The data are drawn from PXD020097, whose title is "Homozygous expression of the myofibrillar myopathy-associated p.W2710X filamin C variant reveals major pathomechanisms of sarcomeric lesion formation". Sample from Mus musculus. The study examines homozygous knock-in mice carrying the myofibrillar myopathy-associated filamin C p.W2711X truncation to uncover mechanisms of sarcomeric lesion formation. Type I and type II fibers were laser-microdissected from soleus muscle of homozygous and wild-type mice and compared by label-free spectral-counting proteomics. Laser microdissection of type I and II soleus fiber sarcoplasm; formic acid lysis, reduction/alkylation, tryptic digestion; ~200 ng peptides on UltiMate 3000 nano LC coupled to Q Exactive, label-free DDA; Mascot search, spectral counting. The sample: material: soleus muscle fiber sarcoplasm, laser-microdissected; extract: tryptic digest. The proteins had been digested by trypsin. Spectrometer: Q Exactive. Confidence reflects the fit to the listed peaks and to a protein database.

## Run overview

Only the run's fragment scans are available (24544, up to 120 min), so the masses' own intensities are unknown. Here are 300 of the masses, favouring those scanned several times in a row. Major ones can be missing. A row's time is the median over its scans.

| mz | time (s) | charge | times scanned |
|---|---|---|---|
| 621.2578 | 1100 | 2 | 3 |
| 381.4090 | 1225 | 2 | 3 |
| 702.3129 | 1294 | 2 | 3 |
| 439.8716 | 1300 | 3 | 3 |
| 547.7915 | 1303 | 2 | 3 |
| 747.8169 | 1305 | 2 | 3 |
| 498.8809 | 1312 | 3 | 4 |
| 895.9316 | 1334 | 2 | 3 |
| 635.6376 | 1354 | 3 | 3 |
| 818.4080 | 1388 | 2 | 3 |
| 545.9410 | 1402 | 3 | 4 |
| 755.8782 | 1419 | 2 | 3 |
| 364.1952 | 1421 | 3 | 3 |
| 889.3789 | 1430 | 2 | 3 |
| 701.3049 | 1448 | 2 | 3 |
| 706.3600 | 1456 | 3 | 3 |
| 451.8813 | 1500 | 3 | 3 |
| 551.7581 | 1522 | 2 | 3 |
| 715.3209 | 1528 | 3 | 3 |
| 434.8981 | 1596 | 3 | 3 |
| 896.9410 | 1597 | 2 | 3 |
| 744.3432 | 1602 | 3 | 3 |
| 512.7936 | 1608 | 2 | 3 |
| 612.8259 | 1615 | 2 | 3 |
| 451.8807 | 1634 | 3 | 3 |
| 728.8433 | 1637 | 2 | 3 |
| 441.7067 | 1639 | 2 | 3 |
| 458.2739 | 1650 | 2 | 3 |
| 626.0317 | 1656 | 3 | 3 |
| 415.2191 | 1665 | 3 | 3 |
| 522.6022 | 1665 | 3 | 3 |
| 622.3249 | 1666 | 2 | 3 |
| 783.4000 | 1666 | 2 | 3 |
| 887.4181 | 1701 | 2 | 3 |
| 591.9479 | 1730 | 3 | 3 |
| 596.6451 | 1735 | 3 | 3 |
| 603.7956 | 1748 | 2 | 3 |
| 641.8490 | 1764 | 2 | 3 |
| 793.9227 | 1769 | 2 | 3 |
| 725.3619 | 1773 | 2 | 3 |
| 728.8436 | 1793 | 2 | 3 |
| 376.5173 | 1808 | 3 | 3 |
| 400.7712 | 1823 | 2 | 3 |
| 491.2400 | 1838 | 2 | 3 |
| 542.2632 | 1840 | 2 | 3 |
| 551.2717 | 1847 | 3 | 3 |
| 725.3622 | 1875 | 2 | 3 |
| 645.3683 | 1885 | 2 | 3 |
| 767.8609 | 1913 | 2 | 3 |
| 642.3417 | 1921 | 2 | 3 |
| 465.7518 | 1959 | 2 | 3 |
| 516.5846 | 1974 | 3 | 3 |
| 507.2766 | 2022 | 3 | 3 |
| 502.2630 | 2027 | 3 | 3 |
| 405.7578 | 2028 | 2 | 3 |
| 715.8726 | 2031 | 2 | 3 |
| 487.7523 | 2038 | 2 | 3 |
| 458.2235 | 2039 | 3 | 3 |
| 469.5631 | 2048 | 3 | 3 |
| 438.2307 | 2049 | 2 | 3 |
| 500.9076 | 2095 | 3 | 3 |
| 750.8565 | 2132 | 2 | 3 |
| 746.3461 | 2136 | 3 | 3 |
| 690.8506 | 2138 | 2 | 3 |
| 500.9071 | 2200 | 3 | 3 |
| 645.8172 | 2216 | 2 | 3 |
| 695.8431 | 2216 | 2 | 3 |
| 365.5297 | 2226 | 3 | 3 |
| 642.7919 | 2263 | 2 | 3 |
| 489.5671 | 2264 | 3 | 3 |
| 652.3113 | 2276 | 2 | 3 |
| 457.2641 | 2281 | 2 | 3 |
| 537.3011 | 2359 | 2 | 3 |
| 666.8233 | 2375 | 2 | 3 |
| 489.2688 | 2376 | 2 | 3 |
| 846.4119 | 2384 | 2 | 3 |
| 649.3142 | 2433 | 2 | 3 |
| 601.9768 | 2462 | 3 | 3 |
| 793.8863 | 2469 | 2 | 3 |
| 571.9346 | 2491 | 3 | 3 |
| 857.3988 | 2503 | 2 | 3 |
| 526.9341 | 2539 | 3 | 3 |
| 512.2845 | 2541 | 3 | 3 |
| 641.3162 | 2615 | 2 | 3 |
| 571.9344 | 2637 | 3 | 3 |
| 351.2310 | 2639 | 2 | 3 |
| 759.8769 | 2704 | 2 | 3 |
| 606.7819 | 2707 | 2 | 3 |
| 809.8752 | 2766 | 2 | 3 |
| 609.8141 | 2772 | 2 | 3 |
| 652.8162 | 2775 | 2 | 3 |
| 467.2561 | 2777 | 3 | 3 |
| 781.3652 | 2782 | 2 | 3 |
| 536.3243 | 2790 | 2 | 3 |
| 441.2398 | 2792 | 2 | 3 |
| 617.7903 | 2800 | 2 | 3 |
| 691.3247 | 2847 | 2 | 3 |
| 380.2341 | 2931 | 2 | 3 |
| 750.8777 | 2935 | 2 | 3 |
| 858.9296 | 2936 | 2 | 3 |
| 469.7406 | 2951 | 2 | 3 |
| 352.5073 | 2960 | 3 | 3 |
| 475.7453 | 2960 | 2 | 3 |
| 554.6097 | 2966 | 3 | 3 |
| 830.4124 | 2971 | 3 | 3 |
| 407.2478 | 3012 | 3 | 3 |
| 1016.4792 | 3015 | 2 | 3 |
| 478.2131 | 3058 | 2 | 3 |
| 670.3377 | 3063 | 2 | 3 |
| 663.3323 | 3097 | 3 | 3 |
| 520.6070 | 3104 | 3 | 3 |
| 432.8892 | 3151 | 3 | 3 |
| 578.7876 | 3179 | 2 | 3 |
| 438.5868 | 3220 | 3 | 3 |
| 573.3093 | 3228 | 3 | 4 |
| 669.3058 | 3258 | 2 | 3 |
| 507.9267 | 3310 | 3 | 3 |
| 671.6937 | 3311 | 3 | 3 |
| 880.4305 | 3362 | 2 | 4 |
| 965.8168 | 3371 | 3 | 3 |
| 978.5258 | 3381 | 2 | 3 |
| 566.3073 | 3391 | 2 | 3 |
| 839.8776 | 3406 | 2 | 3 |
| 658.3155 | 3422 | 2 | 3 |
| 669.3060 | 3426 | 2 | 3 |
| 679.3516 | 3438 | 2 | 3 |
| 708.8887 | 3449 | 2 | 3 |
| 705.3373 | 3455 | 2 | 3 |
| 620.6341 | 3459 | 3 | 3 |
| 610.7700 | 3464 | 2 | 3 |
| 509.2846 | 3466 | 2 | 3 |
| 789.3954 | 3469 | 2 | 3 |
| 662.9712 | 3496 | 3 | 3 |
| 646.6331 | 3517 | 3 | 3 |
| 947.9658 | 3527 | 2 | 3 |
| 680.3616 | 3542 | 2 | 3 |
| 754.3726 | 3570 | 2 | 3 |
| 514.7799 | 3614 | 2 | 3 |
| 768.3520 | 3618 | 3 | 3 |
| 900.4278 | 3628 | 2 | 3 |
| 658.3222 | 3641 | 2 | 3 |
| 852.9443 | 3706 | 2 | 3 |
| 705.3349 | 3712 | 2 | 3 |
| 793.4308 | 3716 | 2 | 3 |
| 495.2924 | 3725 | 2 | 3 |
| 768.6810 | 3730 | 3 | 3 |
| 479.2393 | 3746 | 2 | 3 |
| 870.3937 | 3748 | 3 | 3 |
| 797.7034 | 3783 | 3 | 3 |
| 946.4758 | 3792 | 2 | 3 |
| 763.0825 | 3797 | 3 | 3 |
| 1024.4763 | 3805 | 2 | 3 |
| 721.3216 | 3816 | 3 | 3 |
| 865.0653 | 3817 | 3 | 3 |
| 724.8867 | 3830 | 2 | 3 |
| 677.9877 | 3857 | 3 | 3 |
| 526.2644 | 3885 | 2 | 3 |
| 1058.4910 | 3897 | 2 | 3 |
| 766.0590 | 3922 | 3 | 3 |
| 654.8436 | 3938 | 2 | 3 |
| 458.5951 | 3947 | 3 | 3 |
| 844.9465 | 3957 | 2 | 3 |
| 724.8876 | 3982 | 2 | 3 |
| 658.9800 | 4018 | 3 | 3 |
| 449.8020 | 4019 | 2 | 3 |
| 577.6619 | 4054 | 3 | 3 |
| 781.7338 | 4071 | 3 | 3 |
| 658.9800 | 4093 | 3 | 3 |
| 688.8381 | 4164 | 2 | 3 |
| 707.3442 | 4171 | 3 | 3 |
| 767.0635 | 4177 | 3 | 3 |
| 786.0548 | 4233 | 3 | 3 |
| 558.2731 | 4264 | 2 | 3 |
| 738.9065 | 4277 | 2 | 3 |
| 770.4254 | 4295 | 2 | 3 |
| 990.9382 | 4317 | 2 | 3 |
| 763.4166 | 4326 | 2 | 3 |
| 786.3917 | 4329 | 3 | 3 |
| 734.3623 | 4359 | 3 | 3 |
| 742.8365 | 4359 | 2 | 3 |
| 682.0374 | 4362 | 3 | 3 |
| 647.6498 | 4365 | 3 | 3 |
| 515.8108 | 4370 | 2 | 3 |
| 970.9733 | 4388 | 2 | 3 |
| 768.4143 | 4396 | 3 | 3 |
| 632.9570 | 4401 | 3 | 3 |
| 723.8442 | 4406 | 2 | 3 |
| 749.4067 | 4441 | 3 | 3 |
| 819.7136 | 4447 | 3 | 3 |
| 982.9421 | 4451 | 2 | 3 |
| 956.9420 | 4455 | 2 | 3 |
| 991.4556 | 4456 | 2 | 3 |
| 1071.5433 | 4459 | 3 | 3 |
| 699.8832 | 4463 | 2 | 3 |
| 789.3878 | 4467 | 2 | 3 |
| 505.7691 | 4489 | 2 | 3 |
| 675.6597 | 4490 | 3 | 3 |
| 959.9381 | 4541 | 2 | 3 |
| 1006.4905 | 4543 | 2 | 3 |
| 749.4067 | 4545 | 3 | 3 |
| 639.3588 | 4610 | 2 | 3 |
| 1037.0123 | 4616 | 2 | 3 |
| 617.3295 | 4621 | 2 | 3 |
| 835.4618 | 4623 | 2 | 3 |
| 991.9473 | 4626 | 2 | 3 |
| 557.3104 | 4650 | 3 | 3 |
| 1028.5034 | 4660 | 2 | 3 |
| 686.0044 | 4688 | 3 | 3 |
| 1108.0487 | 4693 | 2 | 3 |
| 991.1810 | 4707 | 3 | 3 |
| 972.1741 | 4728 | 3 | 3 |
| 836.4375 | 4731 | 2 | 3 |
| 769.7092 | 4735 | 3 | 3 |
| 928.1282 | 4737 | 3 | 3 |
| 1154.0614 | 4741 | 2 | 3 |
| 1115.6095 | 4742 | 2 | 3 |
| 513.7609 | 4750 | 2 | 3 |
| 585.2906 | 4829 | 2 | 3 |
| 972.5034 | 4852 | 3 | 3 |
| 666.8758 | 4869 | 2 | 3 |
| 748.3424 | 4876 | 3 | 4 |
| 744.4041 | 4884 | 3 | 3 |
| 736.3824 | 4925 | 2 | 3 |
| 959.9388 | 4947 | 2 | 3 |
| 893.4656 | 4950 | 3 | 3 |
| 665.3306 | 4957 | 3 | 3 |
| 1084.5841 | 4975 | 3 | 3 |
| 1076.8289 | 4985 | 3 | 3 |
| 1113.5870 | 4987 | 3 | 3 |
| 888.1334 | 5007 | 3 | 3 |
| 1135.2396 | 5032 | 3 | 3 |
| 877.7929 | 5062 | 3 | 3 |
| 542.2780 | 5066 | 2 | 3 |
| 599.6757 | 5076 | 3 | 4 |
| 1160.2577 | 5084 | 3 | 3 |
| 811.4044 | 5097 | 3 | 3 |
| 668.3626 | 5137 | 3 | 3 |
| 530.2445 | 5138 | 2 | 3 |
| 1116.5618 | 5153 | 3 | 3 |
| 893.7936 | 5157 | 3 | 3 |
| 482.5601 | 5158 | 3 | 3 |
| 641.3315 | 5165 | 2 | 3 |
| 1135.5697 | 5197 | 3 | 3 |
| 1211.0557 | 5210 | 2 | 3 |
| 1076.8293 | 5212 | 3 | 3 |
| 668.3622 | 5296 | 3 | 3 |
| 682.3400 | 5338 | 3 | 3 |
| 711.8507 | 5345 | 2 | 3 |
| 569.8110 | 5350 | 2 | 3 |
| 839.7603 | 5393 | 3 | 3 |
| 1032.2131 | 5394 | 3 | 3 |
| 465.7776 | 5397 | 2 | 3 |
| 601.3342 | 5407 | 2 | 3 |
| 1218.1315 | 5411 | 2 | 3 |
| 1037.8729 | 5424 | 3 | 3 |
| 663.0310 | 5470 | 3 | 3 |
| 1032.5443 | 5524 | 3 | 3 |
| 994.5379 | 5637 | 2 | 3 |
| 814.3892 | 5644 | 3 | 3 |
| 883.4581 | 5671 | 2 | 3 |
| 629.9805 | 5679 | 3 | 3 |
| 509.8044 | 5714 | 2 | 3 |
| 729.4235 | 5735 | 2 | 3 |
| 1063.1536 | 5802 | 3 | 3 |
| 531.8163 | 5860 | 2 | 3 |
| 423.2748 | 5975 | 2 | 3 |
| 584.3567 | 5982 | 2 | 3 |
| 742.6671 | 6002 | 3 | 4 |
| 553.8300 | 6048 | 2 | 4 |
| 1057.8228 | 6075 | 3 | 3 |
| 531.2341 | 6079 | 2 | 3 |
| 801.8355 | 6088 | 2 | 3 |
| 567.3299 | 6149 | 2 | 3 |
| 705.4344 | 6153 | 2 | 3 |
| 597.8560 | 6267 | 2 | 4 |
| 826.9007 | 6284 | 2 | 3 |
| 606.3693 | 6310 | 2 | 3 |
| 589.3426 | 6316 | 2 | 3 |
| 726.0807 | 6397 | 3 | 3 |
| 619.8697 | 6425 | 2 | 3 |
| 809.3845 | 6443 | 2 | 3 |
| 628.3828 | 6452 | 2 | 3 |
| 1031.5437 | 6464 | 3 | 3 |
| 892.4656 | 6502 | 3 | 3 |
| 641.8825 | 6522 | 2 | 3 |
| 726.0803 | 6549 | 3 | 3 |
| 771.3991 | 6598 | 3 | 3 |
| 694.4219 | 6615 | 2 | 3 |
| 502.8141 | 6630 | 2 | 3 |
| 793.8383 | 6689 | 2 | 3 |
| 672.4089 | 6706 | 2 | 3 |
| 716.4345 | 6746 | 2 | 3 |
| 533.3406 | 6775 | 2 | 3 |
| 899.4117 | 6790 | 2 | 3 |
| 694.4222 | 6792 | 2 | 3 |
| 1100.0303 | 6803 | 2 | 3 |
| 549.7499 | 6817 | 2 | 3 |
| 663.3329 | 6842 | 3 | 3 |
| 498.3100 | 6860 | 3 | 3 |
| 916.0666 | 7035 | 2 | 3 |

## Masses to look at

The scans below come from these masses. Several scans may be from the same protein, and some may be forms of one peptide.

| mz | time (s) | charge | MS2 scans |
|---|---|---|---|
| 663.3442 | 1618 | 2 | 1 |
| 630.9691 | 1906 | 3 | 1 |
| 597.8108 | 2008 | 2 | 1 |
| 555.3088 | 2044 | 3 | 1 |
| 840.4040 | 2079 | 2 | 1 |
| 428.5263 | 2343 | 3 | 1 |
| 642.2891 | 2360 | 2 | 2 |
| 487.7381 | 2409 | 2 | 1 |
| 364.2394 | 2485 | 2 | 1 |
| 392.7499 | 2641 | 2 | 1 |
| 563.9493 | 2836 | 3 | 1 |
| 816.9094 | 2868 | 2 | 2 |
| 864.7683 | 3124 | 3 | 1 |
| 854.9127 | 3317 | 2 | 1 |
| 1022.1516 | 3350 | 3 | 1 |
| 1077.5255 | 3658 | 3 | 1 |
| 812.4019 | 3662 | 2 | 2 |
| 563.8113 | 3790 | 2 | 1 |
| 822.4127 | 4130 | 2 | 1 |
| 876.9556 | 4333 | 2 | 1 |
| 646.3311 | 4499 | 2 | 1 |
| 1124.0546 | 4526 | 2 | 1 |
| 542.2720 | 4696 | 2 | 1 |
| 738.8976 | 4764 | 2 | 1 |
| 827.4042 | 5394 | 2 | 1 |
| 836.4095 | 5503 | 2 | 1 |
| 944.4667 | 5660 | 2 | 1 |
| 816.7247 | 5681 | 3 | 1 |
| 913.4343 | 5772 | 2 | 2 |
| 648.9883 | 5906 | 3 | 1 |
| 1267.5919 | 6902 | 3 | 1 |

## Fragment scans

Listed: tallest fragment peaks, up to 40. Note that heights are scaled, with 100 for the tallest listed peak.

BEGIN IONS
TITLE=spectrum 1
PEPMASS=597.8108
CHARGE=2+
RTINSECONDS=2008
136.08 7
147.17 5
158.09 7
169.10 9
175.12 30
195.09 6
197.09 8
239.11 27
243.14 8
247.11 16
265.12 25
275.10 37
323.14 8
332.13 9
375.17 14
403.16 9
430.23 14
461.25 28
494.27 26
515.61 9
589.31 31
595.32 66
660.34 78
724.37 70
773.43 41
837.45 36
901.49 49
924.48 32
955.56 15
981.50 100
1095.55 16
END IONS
Assigned peaks:
- y1, 175.12
- y3, 494.27
- y4, 595.32
- y5, 724.37
- y6, 837.45
- y7, 924.48
- y8, 981.50
- y9, 1095.55
- y1-NH3, 158.09
- b2-NH3, 197.09
- internal-LE, 243.14
- imm. Y, 136.08
Rank 1: VNGSLETK(fo)YR - 90%

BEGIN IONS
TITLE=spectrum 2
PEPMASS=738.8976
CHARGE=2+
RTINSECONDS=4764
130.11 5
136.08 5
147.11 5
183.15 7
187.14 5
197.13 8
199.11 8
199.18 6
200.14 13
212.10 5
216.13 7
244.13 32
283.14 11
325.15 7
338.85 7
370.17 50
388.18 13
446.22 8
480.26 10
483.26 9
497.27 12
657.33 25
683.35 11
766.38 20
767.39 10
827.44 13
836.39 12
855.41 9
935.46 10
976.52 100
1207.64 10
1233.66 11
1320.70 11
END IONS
Assigned peaks: -
Rank 1: no reliable match

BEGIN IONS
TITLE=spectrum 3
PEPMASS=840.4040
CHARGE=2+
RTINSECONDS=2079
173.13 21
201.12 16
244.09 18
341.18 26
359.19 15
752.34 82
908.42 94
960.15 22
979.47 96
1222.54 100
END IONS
Assigned peaks:
- y6, 752.34
- y8, 908.42
- y9, 979.47
- y11, 1222.54
- b2, 201.12
- b4, 359.19
- b4-H2O, 341.18
- a2, 173.13
- internal-NE, 244.09
Rank 1: TVSAVNEAGVTTC(cam)NTR - 90%

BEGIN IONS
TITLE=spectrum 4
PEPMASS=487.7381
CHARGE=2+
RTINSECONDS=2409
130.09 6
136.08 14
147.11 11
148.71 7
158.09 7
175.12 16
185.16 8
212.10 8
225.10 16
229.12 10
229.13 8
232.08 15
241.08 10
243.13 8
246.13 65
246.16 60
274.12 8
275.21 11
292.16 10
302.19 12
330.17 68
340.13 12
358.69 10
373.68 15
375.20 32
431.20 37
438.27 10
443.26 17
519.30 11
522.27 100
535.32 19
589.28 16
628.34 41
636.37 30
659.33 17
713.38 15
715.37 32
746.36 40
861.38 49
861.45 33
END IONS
Assigned peaks:
- y1, 175.12
- y2, 246.16
- y3, 375.20
- y4, 522.27
- y5, 659.33
- y5(2+), 330.17
- y6, 746.36
- y6(2+), 373.68
- y7, 861.38
- y7(2+), 431.20
- b2, 229.12
- y1-NH3, 158.09
- y2-NH3, 229.13
- internal-SH, 225.10
- internal-DSH, 340.13
Rank 1: IDSHFEAR - 99%

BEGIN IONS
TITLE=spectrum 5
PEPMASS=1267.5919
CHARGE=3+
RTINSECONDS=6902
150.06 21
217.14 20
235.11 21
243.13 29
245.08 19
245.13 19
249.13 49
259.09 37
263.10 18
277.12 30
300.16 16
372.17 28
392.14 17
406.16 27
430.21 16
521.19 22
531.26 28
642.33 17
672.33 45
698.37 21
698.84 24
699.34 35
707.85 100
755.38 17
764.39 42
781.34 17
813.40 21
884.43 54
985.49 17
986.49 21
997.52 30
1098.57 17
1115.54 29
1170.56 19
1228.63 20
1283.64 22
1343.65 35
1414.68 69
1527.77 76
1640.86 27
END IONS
Assigned peaks:
- y1, 150.06
- y2, 249.13
- b2, 245.13
- b4, 430.21
- b5, 531.26
- b9, 986.49
- b10, 1115.54
- b11, 1228.63
- b12, 1343.65
- b12(2+), 672.33
- b13, 1414.68
- b13(2+), 707.85
- b14, 1527.77
- b14(2+), 764.39
- b15, 1640.86
- b13-H2O(2+), 698.84
- b13-NH3(2+), 699.34
- b14-H2O(2+), 755.38
- a2, 217.14
- internal-DF-CO, 235.11
- internal-EL, 243.13
- internal-DE, 245.08
- internal-EE, 259.09
- internal-DF, 263.10
- internal-FE, 277.12
- internal-TPT, 300.16
- internal-EEL, 372.17
- internal-DFE, 392.14
- internal-FEE, 406.16
- internal-DFEE, 521.19
- internal-PTKEEL, 698.37
Rank 1: MLGQTPTKEELDAIIEEVDEDGSGTIDFEEFLVM - 90%

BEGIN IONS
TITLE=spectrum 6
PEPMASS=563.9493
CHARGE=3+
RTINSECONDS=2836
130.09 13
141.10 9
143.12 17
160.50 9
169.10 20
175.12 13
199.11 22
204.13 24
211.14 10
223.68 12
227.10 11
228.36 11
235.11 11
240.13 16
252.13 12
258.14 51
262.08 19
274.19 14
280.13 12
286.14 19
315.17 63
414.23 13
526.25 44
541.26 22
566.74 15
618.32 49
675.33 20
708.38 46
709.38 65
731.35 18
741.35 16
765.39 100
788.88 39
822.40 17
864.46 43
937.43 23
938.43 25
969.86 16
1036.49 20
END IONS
Assigned peaks:
- y5, 675.33
- y6, 822.40
- y7, 937.43
- y8, 1036.49
- y13(2+), 788.88
- b2, 211.14
- b5, 526.25
- y1-NH3, 130.09
- y2-NH3, 258.14
- y12-H2O(2+), 731.35
- internal-GEK, 315.17
- internal-GEKV, 414.23
- internal-PEGEK, 541.26
- y7 M+1, 938.43
Rank 1: IPEGEKVDFD(cam)DIQK - 25%; or IPEGEKVDFDD(cam)IQK - 25%; or IPEGEKVDFDDIQK(cam) - 15%; or IPEGEKVD(cam)FDDIQK - 10%; or anything else - 25%
Too few site-determining ions to place the modification firmly.

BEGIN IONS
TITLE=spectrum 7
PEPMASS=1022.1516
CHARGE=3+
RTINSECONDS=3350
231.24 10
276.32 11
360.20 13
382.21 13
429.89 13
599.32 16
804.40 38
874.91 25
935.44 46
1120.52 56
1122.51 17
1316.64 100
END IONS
Assigned peaks:
- y3, 360.20
- y8, 804.40
- y9, 935.44
- y11, 1120.52
- y13, 1316.64
- internal-PVNA, 382.21
Rank 1: IPSTVDSNYQQSSVNQPVNAMSSQAANAR - 60%; or anything else - 40%

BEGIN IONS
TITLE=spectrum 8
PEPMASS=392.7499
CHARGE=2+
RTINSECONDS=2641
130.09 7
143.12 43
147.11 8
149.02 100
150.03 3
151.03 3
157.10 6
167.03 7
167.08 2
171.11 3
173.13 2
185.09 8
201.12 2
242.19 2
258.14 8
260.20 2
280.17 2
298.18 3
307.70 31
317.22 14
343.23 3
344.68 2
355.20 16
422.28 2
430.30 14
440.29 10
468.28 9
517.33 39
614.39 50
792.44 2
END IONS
Assigned peaks:
- y1, 147.11
- y2, 260.20
- y3, 317.22
- y4, 430.30
- y5, 517.33
- y6, 614.39
- y6(2+), 307.70
- b2, 171.11
- b4, 355.20
- b5, 468.28
- y1-NH3, 130.09
- y2-H2O, 242.19
- a2, 143.12
- a5, 440.29
- internal-PS-CO, 157.10
- internal-PS-H2O, 167.08
- internal-SL-CO, 173.13
- internal-PS, 185.09
- internal-SL, 201.12
- internal-SLG, 258.14
- internal-IPS-H2O, 280.17
- internal-IPS, 298.18
Rank 1: GIPSLGIK - 99%

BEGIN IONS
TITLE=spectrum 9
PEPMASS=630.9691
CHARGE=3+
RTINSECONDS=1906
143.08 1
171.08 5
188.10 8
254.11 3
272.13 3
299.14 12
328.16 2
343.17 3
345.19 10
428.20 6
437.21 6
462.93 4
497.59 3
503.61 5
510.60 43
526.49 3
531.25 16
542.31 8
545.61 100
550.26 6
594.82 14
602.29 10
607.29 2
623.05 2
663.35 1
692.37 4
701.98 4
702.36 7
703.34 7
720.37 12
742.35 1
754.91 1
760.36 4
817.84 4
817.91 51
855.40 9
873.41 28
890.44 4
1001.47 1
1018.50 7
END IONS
Assigned peaks:
- y3, 345.19
- y5, 531.25
- y6, 602.29
- y7, 703.34
- y8, 760.36
- y9, 873.41
- y9(2+), 437.21
- y10, 1001.47
- b6, 550.26
- b7, 607.29
- b8, 720.37
- b10, 890.44
- b11, 1018.50
- y3-NH3, 328.16
- y7-H2O(2+), 343.17
- y8-H2O, 742.35
- y9-H2O, 855.40
- y9-H2O(2+), 428.20
- b8-H2O, 702.36
- a8, 692.37
- internal-P(ox)GT-H2O, 254.11
- internal-P(ox)GT, 272.13
- internal-P(ox)GQ, 299.14
Rank 1: GPP(ox)GPQGLP(ox)GQP(ox)GTAGEP(ox)GR - 40%; or GP(ox)PGPQGLP(ox)GQP(ox)GTAGEP(ox)GR - 35%; or anything else - 25%
Too few site-determining ions to place the modification firmly.

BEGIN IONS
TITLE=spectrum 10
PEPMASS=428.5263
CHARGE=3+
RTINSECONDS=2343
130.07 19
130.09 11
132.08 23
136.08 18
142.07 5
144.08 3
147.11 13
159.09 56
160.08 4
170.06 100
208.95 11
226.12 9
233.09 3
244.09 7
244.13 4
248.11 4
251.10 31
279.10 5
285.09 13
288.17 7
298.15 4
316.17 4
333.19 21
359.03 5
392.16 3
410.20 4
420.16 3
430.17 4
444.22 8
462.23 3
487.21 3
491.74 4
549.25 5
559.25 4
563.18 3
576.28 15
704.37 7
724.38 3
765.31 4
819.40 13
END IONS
Assigned peaks:
- y1, 147.11
- y2, 333.19
- y3, 462.23
- y4, 576.28
- y5, 704.37
- y6, 819.40
- y6(2+), 410.20
- y7(2+), 491.74
- y8(2+), 549.25
- y1-NH3, 130.09
- y2-NH3, 316.17
- y3-H2O, 444.22
- y4-NH3, 559.25
- internal-NEW, 430.17
- internal-DKNE, 487.21
- imm. Y, 136.08
- imm. W, 159.09
Rank 1: WDYDKNEWK - 99%

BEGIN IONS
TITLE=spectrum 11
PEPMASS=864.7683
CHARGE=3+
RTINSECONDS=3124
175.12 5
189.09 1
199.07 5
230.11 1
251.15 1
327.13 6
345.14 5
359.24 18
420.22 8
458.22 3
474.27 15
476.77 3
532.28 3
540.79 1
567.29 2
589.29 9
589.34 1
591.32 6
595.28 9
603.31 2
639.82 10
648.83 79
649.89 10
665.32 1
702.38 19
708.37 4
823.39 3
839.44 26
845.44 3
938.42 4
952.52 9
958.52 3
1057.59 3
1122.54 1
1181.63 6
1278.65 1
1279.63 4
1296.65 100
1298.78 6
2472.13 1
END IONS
Assigned peaks:
- y1, 175.12
- b2, 189.09
- b13, 1296.65
- b13(2+), 648.83
- y11-H2O(2+), 589.29
- y12-H2O, 1278.65
- y12-NH3, 1279.63
- b13-H2O(2+), 639.82
Rank 1: TSTNNKDRGPGPATPALLDMPPEGR - 20%; or AGTVQSTNDSSSLSKRSLAAHGYVR - 15%; or anything else - 65%
Different peptides fit this precursor.

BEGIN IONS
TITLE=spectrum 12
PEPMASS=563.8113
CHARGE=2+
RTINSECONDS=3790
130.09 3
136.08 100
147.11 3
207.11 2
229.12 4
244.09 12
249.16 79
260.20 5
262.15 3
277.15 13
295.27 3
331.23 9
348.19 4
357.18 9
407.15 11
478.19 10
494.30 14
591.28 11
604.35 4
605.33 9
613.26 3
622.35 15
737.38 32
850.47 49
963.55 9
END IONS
Assigned peaks:
- y1, 147.11
- y2, 260.20
- y3, 331.23
- y4, 494.30
- y5, 622.35
- y6, 737.38
- y7, 850.47
- y8, 963.55
- b2, 277.15
- y1-NH3, 130.09
- y5-NH3, 605.33
- a2, 249.16
- internal-LD, 229.12
- internal-DQ, 244.09
- internal-YAL, 348.19
- internal-LDQ, 357.18
- internal-DQY, 407.15
- internal-DQYA, 478.19
- imm. Y, 136.08
Rank 1: YLLDQYALK - 99%

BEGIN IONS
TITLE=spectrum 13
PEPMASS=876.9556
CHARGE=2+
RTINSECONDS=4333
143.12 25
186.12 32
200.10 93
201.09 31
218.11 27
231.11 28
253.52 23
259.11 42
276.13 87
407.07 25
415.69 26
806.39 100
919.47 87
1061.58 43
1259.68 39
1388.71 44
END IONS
Assigned peaks:
- y2, 218.11
- b8, 806.39
- b9, 919.47
- b13, 1259.68
- b14, 1388.71
- y2-H2O, 200.10
- y2-NH3, 201.09
- a2, 186.12
- internal-FQ, 276.13
Rank 1: NVNAGGHK(fo)LGLGLEFQA - 20%; or (fo)-NVNAGGHKLGLGLEFQA - 15%; or anything else - 65%
Too few site-determining ions to place the modification firmly.

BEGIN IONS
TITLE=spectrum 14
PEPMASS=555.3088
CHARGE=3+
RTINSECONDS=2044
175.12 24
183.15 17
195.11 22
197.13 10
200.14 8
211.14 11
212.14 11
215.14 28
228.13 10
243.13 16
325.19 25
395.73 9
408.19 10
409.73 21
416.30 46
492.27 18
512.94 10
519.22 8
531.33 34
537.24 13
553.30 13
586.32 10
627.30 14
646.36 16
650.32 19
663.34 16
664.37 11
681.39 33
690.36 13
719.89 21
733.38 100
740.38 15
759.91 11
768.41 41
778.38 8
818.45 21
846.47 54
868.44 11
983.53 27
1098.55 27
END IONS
Assigned peaks:
- y1, 175.12
- y3, 416.30
- y4, 531.33
- y5, 646.36
- y6, 733.38
- y7, 846.47
- y8, 983.53
- y8(2+), 492.27
- y9, 1098.55
- y11(2+), 663.34
- y12(2+), 719.89
- y13(2+), 768.41
- b6, 681.39
- b7, 818.45
- b7(2+), 409.73
- y3-NH3(2+), 200.14
- y13-NH3(2+), 759.91
- b6-NH3, 664.37
- internal-PL-CO, 183.15
- internal-PL, 211.14
- internal-LN, 228.13
- internal-PLN, 325.19
- internal-PLNID, 553.30
- internal-PLNIDH, 690.36
Rank 1: KPLNIDHLSDDKLR - 99%
Probably co-isolated: LEEAGGATSAQIEM(ox)NK, 3+, precursor 555.60. Ions: b2 243.13, y3 408.19, y4 537.24, y5 650.32, y6 778.38

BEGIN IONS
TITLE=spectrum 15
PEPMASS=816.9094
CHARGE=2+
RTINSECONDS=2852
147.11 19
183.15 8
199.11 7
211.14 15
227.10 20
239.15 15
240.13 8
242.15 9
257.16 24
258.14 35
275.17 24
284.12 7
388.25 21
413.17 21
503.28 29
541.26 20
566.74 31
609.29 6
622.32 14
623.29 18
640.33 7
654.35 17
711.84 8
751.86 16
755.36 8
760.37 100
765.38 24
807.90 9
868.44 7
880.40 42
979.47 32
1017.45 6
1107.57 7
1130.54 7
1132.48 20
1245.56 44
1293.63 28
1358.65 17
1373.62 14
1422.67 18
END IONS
Assigned peaks:
- y1, 147.11
- y2, 275.17
- y3, 388.25
- y4, 503.28
- y6, 765.38
- y7, 880.40
- y8, 979.47
- y9, 1107.57
- y11, 1293.63
- y12, 1422.67
- y12(2+), 711.84
- y13(2+), 760.37
- b2, 211.14
- b6, 654.35
- b8, 868.44
- b10, 1130.54
- b11, 1245.56
- b11(2+), 623.29
- b12, 1358.65
- y2-H2O, 257.16
- y2-NH3, 258.14
- y13-NH3(2+), 751.86
- a2, 183.15
- p-H2O(2+), 807.90
- internal-PE-CO, 199.11
- internal-PE, 227.10
- internal-IQ, 242.15
- internal-PEG, 284.12
- internal-PEGE, 413.17
- internal-PEGEK, 541.26
- internal-PEGEKV, 640.33
Rank 1: IPEGEKVDFDDIQK - 99%

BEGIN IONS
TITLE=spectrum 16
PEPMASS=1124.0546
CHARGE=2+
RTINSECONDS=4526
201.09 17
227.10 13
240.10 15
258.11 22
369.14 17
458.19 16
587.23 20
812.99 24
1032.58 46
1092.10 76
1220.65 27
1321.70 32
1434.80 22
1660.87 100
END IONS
Assigned peaks:
- y9, 1032.58
- y11, 1220.65
- y12, 1321.70
- y13, 1434.80
- y15, 1660.87
- b2, 201.09
- b4, 458.19
- b5, 587.23
- internal-EP, 227.10
- internal-EQ-H2O, 240.10
- internal-EQ, 258.11
Rank 1: AEEQEPELTSTPNFVVEVTK - 90%

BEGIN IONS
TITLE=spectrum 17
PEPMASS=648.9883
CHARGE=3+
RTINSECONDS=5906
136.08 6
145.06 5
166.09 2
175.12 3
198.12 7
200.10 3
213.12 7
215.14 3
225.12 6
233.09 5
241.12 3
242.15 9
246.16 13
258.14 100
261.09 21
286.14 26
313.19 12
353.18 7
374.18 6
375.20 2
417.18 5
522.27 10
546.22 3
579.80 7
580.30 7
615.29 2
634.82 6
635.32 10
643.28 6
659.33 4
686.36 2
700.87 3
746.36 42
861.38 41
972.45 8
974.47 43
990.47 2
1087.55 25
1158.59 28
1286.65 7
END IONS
Compared with scan 4, this peptide measures about 970.48 Da heavier. Recurring here: scan 4's y1, y2, y3, y4, y5, y6 and y7.
Assigned peaks:
- y1, 175.12
- y2, 246.16
- y3, 375.20
- y4, 522.27
- y5, 659.33
- y6, 746.36
- y7, 861.38
- y8, 974.47
- y9, 1087.55
- y10, 1158.59
- y10(2+), 579.80
- b2, 286.14
- b3, 417.18
- b4, 546.22
- y11-H2O(2+), 634.82
- y11-NH3(2+), 635.32
- a1, 145.06
- a2, 258.14
- internal-QA, 200.10
- internal-ME-CO, 233.09
- internal-LQ, 242.15
- internal-ME, 261.09
- internal-LQA, 313.19
- internal-LME, 374.18
- y10(2+) M+1, 580.30
Rank 1: (cam)-DLMELQALIDSHFEAR - 65%; or D(cam)LMELQALIDSHFEAR - 5%; or anything else - 30%
Too few site-determining ions to place the modification firmly.

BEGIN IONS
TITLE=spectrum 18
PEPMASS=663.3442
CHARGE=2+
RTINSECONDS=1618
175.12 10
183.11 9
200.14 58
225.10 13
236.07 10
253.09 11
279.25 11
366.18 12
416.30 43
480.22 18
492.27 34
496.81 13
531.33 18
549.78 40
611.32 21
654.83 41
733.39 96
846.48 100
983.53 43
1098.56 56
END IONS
Against scan 14, the neutral mass is about 338.23 Da lighter. The peaks in common include that scan's y1, y3, y4, y6, y7, y8, y8(2+) and y9. Shifted by that mass: that scan's b7 to 480.22 (b4 here).
Assigned peaks:
- y1, 175.12
- y3, 416.30
- y4, 531.33
- y6, 733.39
- y7, 846.48
- y8, 983.53
- y8(2+), 492.27
- y9, 1098.56
- y9(2+), 549.78
- b4, 480.22
- a2, 200.14
- p-NH3(2+), 654.83
- internal-DH-CO, 225.10
- internal-DH, 253.09
- internal-IDH, 366.18
Rank 1: NIDHLSDDKLR - 99%

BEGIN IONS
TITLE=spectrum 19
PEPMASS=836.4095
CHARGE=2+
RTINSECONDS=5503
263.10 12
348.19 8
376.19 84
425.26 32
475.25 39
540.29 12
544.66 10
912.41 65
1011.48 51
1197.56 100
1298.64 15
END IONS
Assigned peaks:
- y3, 425.26
- y4, 540.29
- y7, 912.41
- y8, 1011.48
- y9, 1197.56
- b2, 263.10
- b3, 376.19
- b4, 475.25
- a3, 348.19
Rank 1: (fo)-SFLVWVNEEDHLR - 85%; or S(fo)FLVWVNEEDHLR - 5%
Too few site-determining ions to place the modification firmly.

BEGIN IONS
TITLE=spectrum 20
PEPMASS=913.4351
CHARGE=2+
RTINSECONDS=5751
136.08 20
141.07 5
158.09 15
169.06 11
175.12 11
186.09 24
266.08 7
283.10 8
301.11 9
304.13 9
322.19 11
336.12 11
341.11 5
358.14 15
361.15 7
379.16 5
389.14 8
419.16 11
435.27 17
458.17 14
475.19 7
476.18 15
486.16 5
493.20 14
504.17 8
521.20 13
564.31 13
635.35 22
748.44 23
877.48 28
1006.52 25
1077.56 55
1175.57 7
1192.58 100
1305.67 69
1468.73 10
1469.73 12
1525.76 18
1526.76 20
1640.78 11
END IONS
Assigned peaks:
- y1, 175.12
- y2, 322.19
- y3, 435.27
- y4, 564.31
- y5, 635.35
- y6, 748.44
- y7, 877.48
- y8, 1006.52
- y9, 1077.56
- y10, 1192.58
- y11, 1305.67
- y12, 1468.73
- y13, 1525.76
- y14, 1640.78
- b2, 186.09
- b3, 301.11
- b4, 358.14
- b5, 521.20
- y10-NH3, 1175.57
- b2-NH3, 169.06
- b3-H2O, 283.10
- b4-NH3, 341.11
- b5-NH3, 504.17
- a2, 158.09
- a5, 493.20
- internal-DGY, 336.12
- imm. Y, 136.08
- y12 M+1, 1469.73
- y13 M+1, 1526.76
Rank 1: NADGYIDAEELAEIFR - 99%

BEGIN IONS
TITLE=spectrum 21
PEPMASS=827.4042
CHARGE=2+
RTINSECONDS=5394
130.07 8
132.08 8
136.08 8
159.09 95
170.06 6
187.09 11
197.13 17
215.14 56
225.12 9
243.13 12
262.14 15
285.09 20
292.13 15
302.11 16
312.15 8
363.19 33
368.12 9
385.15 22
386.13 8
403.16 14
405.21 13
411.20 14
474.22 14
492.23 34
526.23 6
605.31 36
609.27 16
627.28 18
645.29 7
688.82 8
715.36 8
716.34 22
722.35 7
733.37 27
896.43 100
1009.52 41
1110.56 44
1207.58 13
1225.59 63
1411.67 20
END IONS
Assigned peaks:
- y2, 262.14
- y3, 363.19
- y4, 492.23
- y5, 605.31
- y6, 733.37
- y7, 896.43
- y8, 1009.52
- y9, 1110.56
- y10, 1225.59
- y11, 1411.67
- b2, 243.13
- b5, 645.29
- y4-H2O, 474.22
- y6-H2O, 715.36
- y6-NH3, 716.34
- y10-H2O, 1207.58
- b2-H2O, 225.12
- b3-H2O, 411.20
- b4-H2O, 526.23
- b5-H2O, 627.28
- a2, 215.14
- internal-YQ, 292.13
- internal-WD, 302.11
- internal-WDT-H2O, 385.15
- internal-WDT, 403.16
- internal-LYQ, 405.21
- imm. Y, 136.08
- imm. W, 159.09
Rank 1: ELWDTLYQLETDK - 99%

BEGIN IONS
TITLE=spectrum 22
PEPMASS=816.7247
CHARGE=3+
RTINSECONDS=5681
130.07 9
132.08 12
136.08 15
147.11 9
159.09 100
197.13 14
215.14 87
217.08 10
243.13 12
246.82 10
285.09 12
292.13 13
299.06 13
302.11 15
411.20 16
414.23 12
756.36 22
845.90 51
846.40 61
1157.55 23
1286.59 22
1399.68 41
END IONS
Assigned peaks:
- y1, 147.11
- y6, 756.36
- y9, 1157.55
- y10, 1286.59
- y11, 1399.68
- y13(2+), 845.90
- b2, 243.13
- b3-H2O, 411.20
- a2, 215.14
- internal-DT, 217.08
- internal-YQ, 292.13
- internal-WD, 302.11
- imm. Y, 136.08
- imm. W, 159.09
- y13(2+) M+1, 846.40
Rank 1: ELWDTLYQLETDK(cam)FEFGEK - 20%; or ELWDTLYQLETD(cam)KFEFGEK - 15%; or anything else - 65%
Too few site-determining ions to place the modification firmly.

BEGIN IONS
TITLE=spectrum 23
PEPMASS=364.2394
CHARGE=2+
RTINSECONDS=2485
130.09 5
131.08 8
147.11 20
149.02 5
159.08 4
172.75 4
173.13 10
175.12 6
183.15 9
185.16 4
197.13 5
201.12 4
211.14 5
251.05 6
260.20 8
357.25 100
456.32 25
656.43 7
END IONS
Assigned peaks:
- y1, 147.11
- y2, 260.20
- y3, 357.25
- y4, 456.32
- y6, 656.43
- b2, 159.08
- y1-NH3, 130.09
- a2, 131.08
- internal-SL-CO, 173.13
- internal-PL-CO, 183.15
- internal-VP, 197.13
- internal-SL, 201.12
- internal-PL, 211.14
Rank 1: ASLVPLK - 99%

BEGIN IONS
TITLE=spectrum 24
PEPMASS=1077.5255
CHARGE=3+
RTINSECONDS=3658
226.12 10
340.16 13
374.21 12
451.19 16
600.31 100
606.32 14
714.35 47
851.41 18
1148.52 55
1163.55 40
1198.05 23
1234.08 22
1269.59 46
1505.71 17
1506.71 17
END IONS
Assigned peaks:
- y3, 374.21
- y5, 600.31
- y6, 714.35
- y7, 851.41
- y10, 1163.55
- y13, 1505.71
- y20(2+), 1148.52
- y21(2+), 1198.05
- b6-NH3, 606.32
- internal-PQ, 226.12
- internal-PQN, 340.16
- y13 M+1, 1506.71
Rank 1: LLGPQNAAAVFQAQNSDVQDSPQHNPEQAR - 90%

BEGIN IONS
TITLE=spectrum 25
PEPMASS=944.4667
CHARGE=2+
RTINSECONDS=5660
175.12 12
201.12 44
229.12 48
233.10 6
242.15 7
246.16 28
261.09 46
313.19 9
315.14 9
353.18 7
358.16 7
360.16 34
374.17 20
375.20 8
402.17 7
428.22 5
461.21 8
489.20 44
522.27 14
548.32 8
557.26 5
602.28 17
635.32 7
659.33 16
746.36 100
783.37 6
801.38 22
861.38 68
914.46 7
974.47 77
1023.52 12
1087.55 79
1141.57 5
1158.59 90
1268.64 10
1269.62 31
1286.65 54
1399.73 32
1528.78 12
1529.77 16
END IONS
Compared with scan 4, the neutral mass is about 913.46 Da heavier. The peaks in common include scan 4's y1, y2, y3, y4, y5, y6 and y7.
Assigned peaks:
- y1, 175.12
- y2, 246.16
- y3, 375.20
- y4, 522.27
- y5, 659.33
- y6, 746.36
- y7, 861.38
- y8, 974.47
- y9, 1087.55
- y10, 1158.59
- y11, 1286.65
- y12, 1399.73
- y13, 1528.78
- b2, 229.12
- b3, 360.16
- b4, 489.20
- b5, 602.28
- b7, 801.38
- b8, 914.46
- y11-H2O, 1268.64
- y11-NH3, 1269.62
- y11-NH3(2+), 635.32
- b7-H2O, 783.37
- a2, 201.12
- a4, 461.21
- internal-ME-CO, 233.10
- internal-LQ, 242.15
- internal-ME, 261.09
- internal-LQA, 313.19
- internal-LME, 374.17
- y13 M+1, 1529.77
Rank 1: DLMELQALIDSHFEAR - 99%

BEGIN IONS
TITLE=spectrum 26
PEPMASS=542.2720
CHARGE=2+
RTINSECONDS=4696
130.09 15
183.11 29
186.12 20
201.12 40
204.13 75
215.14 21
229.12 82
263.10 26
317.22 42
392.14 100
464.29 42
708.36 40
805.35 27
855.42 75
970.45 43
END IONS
Assigned peaks: -
Rank 1: no reliable match

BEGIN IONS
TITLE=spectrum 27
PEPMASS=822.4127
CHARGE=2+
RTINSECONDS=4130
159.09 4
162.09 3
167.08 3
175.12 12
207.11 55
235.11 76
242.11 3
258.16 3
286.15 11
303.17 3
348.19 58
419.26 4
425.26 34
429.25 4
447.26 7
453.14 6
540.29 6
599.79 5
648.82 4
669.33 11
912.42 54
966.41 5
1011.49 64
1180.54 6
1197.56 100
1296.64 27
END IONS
Against scan 19, this peptide measures about 27.99 Da lighter. Recurring here: scan 19's y3, y4, y7, y8 and y9. Moved by the same mass: scan 19's b2 to 235.11, b3 to 348.19, b4 to 447.26.
Assigned peaks:
- y1, 175.12
- y3, 425.26
- y4, 540.29
- y5, 669.33
- y7, 912.42
- y8, 1011.49
- y9, 1197.56
- y10, 1296.64
- y10(2+), 648.82
- b2, 235.11
- b3, 348.19
- b4, 447.26
- y9-NH3, 1180.54
- b4-H2O, 429.25
- a2, 207.11
- a4, 419.26
- internal-VW-CO, 258.16
- internal-VW, 286.15
- imm. W, 159.09
Rank 1: SFLVWVNEEDHLR - 99%

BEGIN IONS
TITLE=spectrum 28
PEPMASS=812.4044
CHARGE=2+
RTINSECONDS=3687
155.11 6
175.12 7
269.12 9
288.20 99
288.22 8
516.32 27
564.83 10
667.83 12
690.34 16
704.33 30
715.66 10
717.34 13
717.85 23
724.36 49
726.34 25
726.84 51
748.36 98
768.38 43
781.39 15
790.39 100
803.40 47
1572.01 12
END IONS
Assigned peaks: -
Rank 1: unidentified

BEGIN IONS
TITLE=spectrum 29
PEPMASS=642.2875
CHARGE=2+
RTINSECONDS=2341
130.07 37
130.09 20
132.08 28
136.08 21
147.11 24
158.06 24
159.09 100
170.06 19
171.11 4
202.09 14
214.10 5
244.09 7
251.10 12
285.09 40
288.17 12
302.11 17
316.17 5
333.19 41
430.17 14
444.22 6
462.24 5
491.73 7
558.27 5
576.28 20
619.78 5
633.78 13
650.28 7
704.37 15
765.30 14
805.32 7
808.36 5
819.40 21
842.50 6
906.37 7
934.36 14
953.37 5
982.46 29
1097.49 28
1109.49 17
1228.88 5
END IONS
Same neutral mass as scan 10, in a different charge state and at about the same time. The peaks in common include that scan's y1, y2, y3, y4, y5, y6 and y7(2+).
Assigned peaks:
- y1, 147.11
- y2, 333.19
- y3, 462.24
- y4, 576.28
- y5, 704.37
- y6, 819.40
- y7, 982.46
- y7(2+), 491.73
- y8, 1097.49
- b2, 302.11
- y1-NH3, 130.09
- y2-NH3, 316.17
- y3-H2O, 444.22
- y4-H2O, 558.27
- b6-NH3, 805.32
- b7-NH3, 934.36
- p-NH3(2+), 633.78
- internal-NE, 244.09
- internal-NEW, 430.17
- imm. Y, 136.08
- imm. W, 159.09
Rank 1: WDYDKNEWK - 99%

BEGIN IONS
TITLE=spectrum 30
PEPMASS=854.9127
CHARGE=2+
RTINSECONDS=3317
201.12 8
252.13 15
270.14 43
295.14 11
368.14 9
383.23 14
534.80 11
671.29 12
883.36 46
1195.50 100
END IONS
Assigned peaks:
- y5, 671.29
- y7, 883.36
- y10, 1195.50
- b2, 201.12
- b3-H2O, 270.14
- b4-H2O, 383.23
Rank 1: LSSILPSQPDYC(cam)NSK - 90%

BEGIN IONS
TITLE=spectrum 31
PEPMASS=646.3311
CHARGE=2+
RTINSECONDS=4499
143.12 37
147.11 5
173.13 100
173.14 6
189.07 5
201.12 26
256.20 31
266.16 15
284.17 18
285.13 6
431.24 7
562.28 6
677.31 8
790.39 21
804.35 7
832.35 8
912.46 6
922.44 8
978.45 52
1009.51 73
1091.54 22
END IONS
Assigned peaks: -
Rank 1: no peptide assigned

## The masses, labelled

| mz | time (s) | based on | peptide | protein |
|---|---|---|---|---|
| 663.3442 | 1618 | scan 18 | NIDHLSDDKLR | Tnnt3 |
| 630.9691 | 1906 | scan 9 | GPP(ox)GPQGLP(ox)GQP(ox)GTAGEP(ox)GR (only a guess) | Col3a1, if the peptide is right |
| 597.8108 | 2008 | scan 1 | VNGSLETK(fo)YR | Vdac1 |
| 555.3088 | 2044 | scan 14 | KPLNIDHLSDDKLR | Tnnt3 |
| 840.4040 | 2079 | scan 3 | TVSAVNEAGVTTC(cam)NTR | Myot |
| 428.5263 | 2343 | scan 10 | WDYDKNEWK | Cox4i1 |
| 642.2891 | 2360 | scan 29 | WDYDKNEWK | Cox4i1 |
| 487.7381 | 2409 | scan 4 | IDSHFEAR | Tnnt3 |
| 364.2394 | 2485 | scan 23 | ASLVPLK | Atp5mf |
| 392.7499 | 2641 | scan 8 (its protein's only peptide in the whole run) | GIPSLGIK | Ubxn8 (rests on one peptide) |
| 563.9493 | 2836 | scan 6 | IPEGEKVDFD(cam)DIQK (only a guess) | Tnnt3, if the peptide is right |
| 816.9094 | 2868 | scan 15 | IPEGEKVDFDDIQK | Tnnt3 |
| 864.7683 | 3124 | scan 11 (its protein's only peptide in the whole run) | TSTNNKDRGPGPATPALLDMPPEGR (only a guess) | Predicted gene 5591 (Q8CDK1), if the peptide is right (rests on one peptide) |
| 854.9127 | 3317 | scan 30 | LSSILPSQPDYC(cam)NSK | Myot |
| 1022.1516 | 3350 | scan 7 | IPSTVDSNYQQSSVNQPVNAMSSQAANAR (uncertain) | Myot, if the peptide is right |
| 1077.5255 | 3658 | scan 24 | LLGPQNAAAVFQAQNSDVQDSPQHNPEQAR | Myot |
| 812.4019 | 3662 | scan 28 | unknown | - |
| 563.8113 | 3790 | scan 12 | YLLDQYALK | Myom2 |
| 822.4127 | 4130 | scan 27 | SFLVWVNEEDHLR | Ckm |
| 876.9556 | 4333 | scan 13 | NVNAGGHK(fo)LGLGLEFQA (only a guess) | Vdac1, if the peptide is right |
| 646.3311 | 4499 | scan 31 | unknown | - |
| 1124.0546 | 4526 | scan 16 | AEEQEPELTSTPNFVVEVTK | C1qbp |
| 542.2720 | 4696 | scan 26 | unknown | - |
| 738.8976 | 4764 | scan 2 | unknown | - |
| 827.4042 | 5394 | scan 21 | ELWDTLYQLETDK | Tnnt3 |
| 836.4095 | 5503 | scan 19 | (fo)-SFLVWVNEEDHLR (site uncertain) | Ckm |
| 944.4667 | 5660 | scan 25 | DLMELQALIDSHFEAR | Tnnt3 |
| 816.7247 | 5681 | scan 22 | ELWDTLYQLETDK(cam)FEFGEK (only a guess) | Tnnt3, if the peptide is right |
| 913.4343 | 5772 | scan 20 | NADGYIDAEELAEIFR | Tnnc2 |
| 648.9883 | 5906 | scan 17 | (cam)-DLMELQALIDSHFEAR (uncertain) | Tnnt3, if the peptide is right |
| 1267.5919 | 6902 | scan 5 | MLGQTPTKEELDAIIEEVDEDGSGTIDFEEFLVM | Tnnc2 |

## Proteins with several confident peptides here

- Scans 3, 24 and 30: 3 peptides of Myotilin (Myot, Q9JIF9). These scans cover residues 96-110, 188-217 and 420-435 of its 496 residues. Scan 7 may belong here too.
- Scans 4, 14, 15, 18, 21 and 25: 6 peptides of Troponin T, fast skeletal muscle (Tnnt3, Q9QZ47). These scans cover residues 62-75, 81-96, 198-211 and 216-228 of its 272 residues. Scans 6, 17 and 22 may belong here too.
- Scans 5 and 20: 2 peptides of Troponin C, skeletal muscle (Tnnc2, P20801). These scans cover residues 46-79 and 106-121 of its 160 residues.